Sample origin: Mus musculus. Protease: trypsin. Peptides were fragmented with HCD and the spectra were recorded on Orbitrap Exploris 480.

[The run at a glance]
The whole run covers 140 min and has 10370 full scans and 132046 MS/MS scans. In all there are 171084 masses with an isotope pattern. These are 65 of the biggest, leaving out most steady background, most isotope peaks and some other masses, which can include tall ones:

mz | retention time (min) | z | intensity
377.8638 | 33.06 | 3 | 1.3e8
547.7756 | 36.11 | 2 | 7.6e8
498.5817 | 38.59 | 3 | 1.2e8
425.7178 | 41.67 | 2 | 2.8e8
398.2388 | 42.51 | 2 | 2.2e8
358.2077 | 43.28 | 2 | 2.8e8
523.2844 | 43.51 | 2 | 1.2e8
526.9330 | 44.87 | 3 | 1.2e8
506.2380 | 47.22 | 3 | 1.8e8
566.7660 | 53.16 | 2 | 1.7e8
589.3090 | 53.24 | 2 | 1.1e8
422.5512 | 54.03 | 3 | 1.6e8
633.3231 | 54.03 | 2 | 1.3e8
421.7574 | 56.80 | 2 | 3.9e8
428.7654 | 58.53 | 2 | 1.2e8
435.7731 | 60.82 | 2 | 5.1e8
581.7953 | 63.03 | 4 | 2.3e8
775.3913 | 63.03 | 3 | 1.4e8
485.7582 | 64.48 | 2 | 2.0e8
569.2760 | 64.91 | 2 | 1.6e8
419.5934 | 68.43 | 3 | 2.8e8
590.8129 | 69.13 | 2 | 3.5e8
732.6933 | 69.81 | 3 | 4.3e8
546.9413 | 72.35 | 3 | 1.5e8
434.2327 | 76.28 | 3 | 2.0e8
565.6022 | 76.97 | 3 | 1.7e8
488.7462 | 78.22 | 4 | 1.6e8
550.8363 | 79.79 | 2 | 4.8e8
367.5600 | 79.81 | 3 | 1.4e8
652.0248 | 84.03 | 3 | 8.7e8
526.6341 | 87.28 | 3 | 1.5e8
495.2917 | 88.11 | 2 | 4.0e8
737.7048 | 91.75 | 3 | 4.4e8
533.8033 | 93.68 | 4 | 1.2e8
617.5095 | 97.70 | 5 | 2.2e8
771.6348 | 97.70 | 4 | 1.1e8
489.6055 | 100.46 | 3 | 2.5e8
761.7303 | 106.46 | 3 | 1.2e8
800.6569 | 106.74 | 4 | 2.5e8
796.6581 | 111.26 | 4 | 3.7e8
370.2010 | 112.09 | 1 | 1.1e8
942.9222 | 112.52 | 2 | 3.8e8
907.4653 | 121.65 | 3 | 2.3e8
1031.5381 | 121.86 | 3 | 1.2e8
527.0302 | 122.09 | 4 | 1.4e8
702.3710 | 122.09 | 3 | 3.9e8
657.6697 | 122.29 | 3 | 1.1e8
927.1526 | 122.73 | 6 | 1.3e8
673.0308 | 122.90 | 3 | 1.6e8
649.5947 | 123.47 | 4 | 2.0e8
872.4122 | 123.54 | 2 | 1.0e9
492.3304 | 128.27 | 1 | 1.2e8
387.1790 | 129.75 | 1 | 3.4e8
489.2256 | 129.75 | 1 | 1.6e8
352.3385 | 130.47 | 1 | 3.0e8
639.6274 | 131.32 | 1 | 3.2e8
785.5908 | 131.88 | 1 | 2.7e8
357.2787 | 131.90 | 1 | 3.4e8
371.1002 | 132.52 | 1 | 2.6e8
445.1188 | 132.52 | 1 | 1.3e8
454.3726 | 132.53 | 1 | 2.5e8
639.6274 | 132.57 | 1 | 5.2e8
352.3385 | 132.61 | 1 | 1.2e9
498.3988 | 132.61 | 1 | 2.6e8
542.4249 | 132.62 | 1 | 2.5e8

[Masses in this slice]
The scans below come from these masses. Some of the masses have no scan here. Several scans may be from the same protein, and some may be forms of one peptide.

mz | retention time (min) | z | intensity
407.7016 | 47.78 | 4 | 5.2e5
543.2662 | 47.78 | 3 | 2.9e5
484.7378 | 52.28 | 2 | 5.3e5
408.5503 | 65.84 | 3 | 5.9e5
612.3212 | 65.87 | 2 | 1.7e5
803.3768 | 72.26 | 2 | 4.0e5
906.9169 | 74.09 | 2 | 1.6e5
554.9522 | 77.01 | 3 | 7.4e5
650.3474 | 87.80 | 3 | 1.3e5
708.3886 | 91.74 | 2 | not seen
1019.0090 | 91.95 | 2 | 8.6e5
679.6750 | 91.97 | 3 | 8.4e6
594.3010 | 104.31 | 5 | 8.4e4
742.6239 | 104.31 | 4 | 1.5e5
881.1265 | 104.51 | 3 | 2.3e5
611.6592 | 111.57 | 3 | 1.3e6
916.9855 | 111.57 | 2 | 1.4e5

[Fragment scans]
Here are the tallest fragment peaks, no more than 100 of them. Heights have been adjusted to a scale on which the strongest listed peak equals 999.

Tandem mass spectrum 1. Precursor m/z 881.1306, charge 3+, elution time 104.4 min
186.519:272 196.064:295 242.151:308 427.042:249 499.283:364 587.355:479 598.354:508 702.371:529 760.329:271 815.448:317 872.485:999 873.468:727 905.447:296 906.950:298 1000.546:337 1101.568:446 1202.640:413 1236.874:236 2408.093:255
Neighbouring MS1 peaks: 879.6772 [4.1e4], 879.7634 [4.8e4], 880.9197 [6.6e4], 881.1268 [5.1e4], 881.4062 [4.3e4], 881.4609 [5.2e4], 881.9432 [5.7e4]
Fragment matches: 587.36 [y5], 702.37 [y6 +D], 815.45 [y7 +L], 872.49 [y8 +G], 1000.55 [y9 +Q], 1202.64 [y11 +TT], 499.28 [b5], 598.35 [b6 +V], 905.45 [b19-NH3^2], 242.15 [int LAG]
Peptide: VDKGVVPLAGTDGETTTQGLDGLLER
Certainty: strong
Source protein: Fructose-bisphosphate aldolase C (Aldoc, P05063)

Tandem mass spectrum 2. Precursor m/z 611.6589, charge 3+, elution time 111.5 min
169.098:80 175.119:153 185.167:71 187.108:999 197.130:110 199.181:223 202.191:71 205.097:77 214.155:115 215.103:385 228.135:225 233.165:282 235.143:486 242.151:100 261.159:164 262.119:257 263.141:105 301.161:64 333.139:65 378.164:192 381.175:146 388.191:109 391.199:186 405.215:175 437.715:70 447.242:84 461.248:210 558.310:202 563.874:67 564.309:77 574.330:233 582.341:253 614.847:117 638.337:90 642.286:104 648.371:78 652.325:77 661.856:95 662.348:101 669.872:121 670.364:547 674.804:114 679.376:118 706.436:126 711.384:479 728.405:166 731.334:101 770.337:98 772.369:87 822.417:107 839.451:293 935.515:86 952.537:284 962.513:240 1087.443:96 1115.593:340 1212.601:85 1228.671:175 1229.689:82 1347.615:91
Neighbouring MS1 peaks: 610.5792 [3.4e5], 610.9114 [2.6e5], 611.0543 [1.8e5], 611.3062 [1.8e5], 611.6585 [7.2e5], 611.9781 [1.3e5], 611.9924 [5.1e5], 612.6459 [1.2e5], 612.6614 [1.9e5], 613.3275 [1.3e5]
Fragment matches: 461.25 [y4], 574.33 [y5 +L], 711.38 [y6 +H], 839.45 [y7 +Q], 952.54 [y8 +L], 1115.59 [y9 +Y], 558.31 [y9^2], 1228.67 [y10 +L], 614.85 [y10^2], 728.41 [y12^2 +VQ], 215.10 [b2 +DV], 378.16 [b3 +Y], 822.42 [y7-NH3], 935.52 [y8-NH3], 669.87 [y11-H2O^2], 670.36 [y11-NH3^2], 187.11 [a2], 214.16 [int QL-CO], 228.14 [int VQ], 235.14 [int VY-CO], 242.15 [int QL], 263.14 [int VY], 391.20 [int YVQ], 405.22 [int QLY]
Peptide: DVYVQLYLQHLTARN
Certainty: very strong
Source protein: Lamina-associated polypeptide 2, isoforms beta/delta/epsilon/gamma (Tmpo, Q61029)

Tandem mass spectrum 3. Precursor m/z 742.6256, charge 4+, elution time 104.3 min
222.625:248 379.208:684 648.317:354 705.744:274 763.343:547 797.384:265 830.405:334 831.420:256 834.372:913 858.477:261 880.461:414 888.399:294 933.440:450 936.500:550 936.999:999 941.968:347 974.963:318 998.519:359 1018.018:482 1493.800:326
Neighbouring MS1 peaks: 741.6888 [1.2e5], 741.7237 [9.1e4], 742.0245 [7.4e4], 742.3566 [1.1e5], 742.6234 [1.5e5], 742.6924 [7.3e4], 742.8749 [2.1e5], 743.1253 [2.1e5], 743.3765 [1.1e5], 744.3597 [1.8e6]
Fragment matches: 648.32 [y5], 763.34 [y6 +D], 834.37 [y7 +A], 933.44 [y8 +V], 831.42 [y21^3], 379.21 [b3 +LQH], 830.41 [b14^2], 936.50 [b16^2 +VL], 1018.02 [b17^2 +Y], 974.96 [y16-NH3^2], 937.00 [b16^2 isotope]
Peptide: LQHPLGVAWDEERQVLYVADSYNHK
Certainty: strong
Source protein: NHL repeat-containing protein 2 (Nhlrc2, Q8BZW8)

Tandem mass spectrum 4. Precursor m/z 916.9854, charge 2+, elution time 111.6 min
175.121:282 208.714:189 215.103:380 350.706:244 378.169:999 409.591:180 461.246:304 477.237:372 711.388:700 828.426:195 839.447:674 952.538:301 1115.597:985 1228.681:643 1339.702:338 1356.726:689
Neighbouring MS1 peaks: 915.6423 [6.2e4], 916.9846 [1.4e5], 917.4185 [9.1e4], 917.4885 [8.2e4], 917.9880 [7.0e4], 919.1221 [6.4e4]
The same neutral mass as scan 2, in a different charge state and at about the same time. Shared peaks include scan 2's b2, b3, y4, y6, y7, y8, y9 and y10.
Fragment matches: 461.25 [y4], 711.39 [y6 +HL], 839.45 [y7 +Q], 952.54 [y8 +L], 1115.60 [y9 +Y], 1228.68 [y10 +L], 1356.73 [y11 +Q], 215.10 [b2 +DV], 378.17 [b3 +Y], 477.24 [b4 +V], 1339.70 [y11-NH3]
Peptide: DVYVQLYLQHLTARN
Certainty: very strong
Source protein: Lamina-associated polypeptide 2, isoforms beta/delta/epsilon/gamma (Tmpo, Q61029)

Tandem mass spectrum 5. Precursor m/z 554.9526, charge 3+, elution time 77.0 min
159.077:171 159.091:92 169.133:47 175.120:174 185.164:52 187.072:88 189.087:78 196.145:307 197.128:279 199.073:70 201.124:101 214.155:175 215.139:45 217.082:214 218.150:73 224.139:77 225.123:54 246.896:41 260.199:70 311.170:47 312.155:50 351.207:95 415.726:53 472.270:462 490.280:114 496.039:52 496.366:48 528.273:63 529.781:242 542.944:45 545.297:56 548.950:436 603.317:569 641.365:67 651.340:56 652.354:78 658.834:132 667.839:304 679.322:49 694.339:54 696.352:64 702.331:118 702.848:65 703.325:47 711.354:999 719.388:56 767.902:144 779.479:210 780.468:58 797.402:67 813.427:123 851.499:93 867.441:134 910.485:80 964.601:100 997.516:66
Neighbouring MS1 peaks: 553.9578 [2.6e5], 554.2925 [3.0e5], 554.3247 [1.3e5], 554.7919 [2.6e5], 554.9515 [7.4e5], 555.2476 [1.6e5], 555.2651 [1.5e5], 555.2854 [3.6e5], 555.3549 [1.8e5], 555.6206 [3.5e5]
Fragment matches: 175.12 [y1 +R], 545.30 [y4 +EQL], 351.21 [y5^2 +R], 415.73 [y6^2 +E], 472.27 [y7^2 +I], 529.78 [y8^2 +D], 603.32 [y9^2 +F], 667.84 [y10^2 +E], 711.35 [y11^2 +S], 767.90 [y12^2 +L], 528.27 [y4-NH3], 813.43 [y6-NH3], 658.83 [y10-H2O^2], 702.85 [y11-NH3^2], 224.14 [b2-H2O], 225.12 [b2-NH3], 311.17 [b3-H2O], 312.16 [b3-NH3], 679.32 [b11-H2O^2], 214.16 [a2], 548.95 [parent-H2O^3], 189.09 [int SE-CO], 199.07 [int SE-H2O], 201.12 [int LS], 217.08 [int SE]
Peptide: QLSEFDIEREQLR
Certainty: very strong
Source protein: CTTNBP2 N-terminal-like protein (Cttnbp2nl, Q99LJ0)

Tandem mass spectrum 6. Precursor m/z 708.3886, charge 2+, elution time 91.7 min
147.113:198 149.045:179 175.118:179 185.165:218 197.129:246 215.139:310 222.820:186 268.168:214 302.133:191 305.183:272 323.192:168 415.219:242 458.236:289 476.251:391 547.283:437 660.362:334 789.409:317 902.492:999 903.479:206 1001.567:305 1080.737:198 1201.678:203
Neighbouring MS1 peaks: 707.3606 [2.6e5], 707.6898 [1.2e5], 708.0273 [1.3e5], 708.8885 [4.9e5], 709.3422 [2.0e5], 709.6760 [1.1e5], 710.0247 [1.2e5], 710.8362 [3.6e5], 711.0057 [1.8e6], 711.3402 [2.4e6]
Fragment matches: 147.11 [y1 +K], 305.18 [y3 +AS], 476.25 [y5 +GN], 547.28 [y6 +A], 660.36 [y7 +L], 789.41 [y8 +E], 902.49 [y9 +L], 1001.57 [y10 +V], 215.14 [b2 +LT], 415.22 [b4 +AE], 458.24 [y5-H2O], 197.13 [b2-H2O], 268.17 [b3-H2O], 302.13 [int TAE]
Peptide: LTAEVLELAGNASK
Certainty: very strong
Source protein: Histone H2A.Z (H2az1, P0C0S6) (or a close relative)

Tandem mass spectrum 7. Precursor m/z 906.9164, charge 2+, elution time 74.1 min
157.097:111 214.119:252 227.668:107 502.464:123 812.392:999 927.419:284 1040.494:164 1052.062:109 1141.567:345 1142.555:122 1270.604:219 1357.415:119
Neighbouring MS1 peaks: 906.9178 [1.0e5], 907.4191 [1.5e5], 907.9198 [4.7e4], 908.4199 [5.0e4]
Fragment matches: 812.39 [y6], 927.42 [y7 +D], 1040.49 [y8 +L], 1270.60 [y10 +ET], 157.10 [b2 +GV], 214.12 [b3 +G]
Peptide: GVGAEEETLDPNQYYK
Certainty: strong
Source protein: Lysine--tRNA ligase (Kars1, Q99MN1)

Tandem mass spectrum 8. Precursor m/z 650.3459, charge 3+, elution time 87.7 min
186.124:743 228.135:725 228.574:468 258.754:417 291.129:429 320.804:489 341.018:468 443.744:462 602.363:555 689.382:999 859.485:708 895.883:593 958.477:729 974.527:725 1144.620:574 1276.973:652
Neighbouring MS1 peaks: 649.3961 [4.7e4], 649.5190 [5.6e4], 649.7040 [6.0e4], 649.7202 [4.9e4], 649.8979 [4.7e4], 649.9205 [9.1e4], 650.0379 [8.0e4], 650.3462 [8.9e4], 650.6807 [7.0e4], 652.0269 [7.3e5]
Fragment matches: 689.38 [y6], 859.49 [y8 +GL], 1144.62 [y11 +AVD], 228.14 [b2 +IN], 958.48 [b9-NH3]
Peptide: INSYVEVAVDGLPSETKK
Certainty: strong
Source protein: NEDD4-like E3 ubiquitin-protein ligase WWP2 (Wwp2, Q9DBH0)

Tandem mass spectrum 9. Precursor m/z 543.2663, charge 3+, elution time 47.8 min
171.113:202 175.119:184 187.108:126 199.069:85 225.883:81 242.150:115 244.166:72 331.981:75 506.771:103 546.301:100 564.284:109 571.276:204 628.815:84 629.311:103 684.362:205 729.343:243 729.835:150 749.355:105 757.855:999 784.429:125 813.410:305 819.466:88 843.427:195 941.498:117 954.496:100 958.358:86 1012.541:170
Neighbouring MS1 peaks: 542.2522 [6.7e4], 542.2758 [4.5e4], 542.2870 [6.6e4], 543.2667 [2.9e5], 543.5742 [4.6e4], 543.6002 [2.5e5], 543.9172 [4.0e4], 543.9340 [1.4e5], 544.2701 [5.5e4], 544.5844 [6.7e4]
Fragment matches: 175.12 [y1 +R], 571.28 [y4 +MQH], 684.36 [y5 +I], 813.41 [y6 +E], 941.50 [y7 +K], 1012.54 [y8 +A], 506.77 [y8^2], 564.28 [y9^2 +D], 628.82 [y10^2 +E], 729.34 [y13^2 +GGS], 757.86 [y14^2 +G], 171.11 [b2 +LG], 629.31 [y10^2 isotope]
Peptide: LGGGSEDAKEIMQHR
Certainty: very strong
Source protein: RAC-alpha serine/threonine-protein kinase (Akt1, P31750)

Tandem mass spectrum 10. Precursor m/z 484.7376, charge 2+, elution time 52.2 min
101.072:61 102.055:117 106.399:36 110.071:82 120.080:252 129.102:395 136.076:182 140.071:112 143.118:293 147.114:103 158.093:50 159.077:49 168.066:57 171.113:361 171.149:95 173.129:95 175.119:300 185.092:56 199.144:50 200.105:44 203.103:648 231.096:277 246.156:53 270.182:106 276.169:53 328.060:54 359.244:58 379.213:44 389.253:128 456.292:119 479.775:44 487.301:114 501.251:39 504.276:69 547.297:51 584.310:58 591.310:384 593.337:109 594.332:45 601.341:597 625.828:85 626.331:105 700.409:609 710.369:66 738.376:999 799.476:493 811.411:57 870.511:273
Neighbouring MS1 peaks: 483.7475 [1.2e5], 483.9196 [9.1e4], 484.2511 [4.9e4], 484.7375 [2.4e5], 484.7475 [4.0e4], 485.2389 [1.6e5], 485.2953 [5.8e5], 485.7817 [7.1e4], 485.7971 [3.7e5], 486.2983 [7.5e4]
Fragment matches: 175.12 [y1 +R], 276.17 [y2 +T], 389.25 [y3 +I], 504.28 [y4 +D], 591.31 [y5 +S], 738.38 [y6 +F], 231.10 [b2 +TE], 158.09 [y1-NH3], 203.10 [a2], 102.06 [imm E], 120.08 [imm F]
Peptide: TEFSDITR
Certainty: very strong
Source protein: Lamina-associated polypeptide 2, isoforms beta/delta/epsilon/gamma (Tmpo, Q61029)

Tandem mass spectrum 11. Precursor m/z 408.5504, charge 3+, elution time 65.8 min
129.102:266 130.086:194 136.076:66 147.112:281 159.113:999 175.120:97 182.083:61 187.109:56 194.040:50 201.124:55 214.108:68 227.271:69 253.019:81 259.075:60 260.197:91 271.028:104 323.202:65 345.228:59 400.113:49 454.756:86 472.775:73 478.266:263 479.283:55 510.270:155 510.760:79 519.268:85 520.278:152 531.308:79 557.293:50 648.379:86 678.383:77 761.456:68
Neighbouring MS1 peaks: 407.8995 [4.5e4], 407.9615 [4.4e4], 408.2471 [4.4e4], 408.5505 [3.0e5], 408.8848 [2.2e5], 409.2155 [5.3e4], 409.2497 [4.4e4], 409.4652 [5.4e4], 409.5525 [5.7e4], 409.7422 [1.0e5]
Fragment matches: 147.11 [y1 +K], 260.20 [y2 +I], 520.28 [y4 +EM], 648.38 [y5 +K], 761.46 [y6 +L], 454.76 [y7^2 +M(ox)], 519.27 [y8^2 +E], 187.11 [b2 +SV], 129.10 [y1-H2O], 130.09 [y1-NH3], 510.27 [y8-H2O^2], 510.76 [y8-NH3^2], 159.11 [a2]
Peptide: SVEM(ox)LKEMIK
Certainty: very strong
Source protein: Pyruvate kinase PKM (Pkm, P52480)

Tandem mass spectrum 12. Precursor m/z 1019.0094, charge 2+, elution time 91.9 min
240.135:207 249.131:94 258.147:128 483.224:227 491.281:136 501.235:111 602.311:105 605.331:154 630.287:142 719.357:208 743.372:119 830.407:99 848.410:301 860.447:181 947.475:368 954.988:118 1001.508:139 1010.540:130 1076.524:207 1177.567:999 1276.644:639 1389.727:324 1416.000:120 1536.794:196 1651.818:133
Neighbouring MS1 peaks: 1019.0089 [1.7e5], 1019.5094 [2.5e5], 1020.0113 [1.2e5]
Fragment matches: 491.28 [y5], 605.33 [y7 +GG], 719.36 [y8 +N], 848.41 [y9 +E], 947.48 [y10 +V], 1076.52 [y11 +E], 1177.57 [y12 +T], 1276.64 [y13 +V], 1389.73 [y14 +L], 1536.79 [y15 +F], 1651.82 [y16 +D], 258.15 [b2 +EK], 501.24 [b5 +GAD], 860.45 [b8 +FLV], 830.41 [y9-H2O], 240.14 [b2-H2O], 483.22 [b5-H2O], 630.29 [b6-H2O], 743.37 [b7-H2O]
Peptide: EKGADFLVTEVENGGSLGSK
Certainty: very strong
Source protein: Pyruvate kinase PKM (Pkm, P52480)

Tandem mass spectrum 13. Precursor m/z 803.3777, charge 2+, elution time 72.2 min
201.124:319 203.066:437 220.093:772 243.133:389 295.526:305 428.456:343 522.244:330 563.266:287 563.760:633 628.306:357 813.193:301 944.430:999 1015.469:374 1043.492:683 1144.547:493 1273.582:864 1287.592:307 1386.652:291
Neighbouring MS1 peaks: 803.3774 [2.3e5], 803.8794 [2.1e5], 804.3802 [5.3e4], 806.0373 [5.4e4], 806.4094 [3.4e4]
Fragment matches: 220.09 [y2 +SN], 563.27 [y5 +TEL], 243.13 [b2 +LE], 944.43 [b8], 1043.49 [b9 +V], 522.24 [b9^2], 1144.55 [b10 +T], 1273.58 [b11 +E], 1386.65 [b12 +L], 203.07 [y2-NH3], 563.76 [b10-H2O^2], 201.12 [int VT]
Peptide: LEDKDDLDVTELSN
Certainty: strong
Source protein: Lamina-associated polypeptide 2, isoforms beta/delta/epsilon/gamma (Tmpo, Q61029)

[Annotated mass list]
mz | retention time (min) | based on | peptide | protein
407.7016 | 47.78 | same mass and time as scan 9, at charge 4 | LGGGSEDAKEIMQHR | Akt1
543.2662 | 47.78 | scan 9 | LGGGSEDAKEIMQHR | Akt1
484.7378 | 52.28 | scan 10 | TEFSDITR | Tmpo
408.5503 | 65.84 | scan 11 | SVEM(ox)LKEMIK | Pkm
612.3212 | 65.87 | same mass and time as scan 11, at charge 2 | SVEM(ox)LKEMIK | Pkm
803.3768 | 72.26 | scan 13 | LEDKDDLDVTELSN | Tmpo
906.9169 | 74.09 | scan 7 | GVGAEEETLDPNQYYK | Kars1
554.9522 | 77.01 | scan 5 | QLSEFDIEREQLR | Cttnbp2nl
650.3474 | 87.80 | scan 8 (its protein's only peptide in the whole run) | INSYVEVAVDGLPSETKK | Wwp2 (rests on one peptide)
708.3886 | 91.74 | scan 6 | LTAEVLELAGNASK | H2az1 (or a close relative)
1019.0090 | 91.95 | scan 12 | EKGADFLVTEVENGGSLGSK | Pkm
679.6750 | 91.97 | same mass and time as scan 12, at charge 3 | EKGADFLVTEVENGGSLGSK | Pkm
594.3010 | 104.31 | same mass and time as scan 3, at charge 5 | LQHPLGVAWDEERQVLYVADSYNHK | Nhlrc2
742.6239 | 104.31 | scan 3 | LQHPLGVAWDEERQVLYVADSYNHK | Nhlrc2
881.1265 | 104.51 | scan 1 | VDKGVVPLAGTDGETTTQGLDGLLER | Aldoc
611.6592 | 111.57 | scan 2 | DVYVQLYLQHLTARN | Tmpo
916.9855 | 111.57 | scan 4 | DVYVQLYLQHLTARN | Tmpo

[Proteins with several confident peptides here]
- Scans 2, 4, 10 and 13: 3 peptides of Lamina-associated polypeptide 2, isoforms beta/delta/epsilon/gamma (Tmpo, Q61029). These scans cover residues 35-49, 103-116 and 311-318 of its 452 residues.
- Scans 11 and 12: 2 peptides of Pyruvate kinase PKM (Pkm, P52480). These scans cover residues 57-66 and 187-206 of its 531 residues.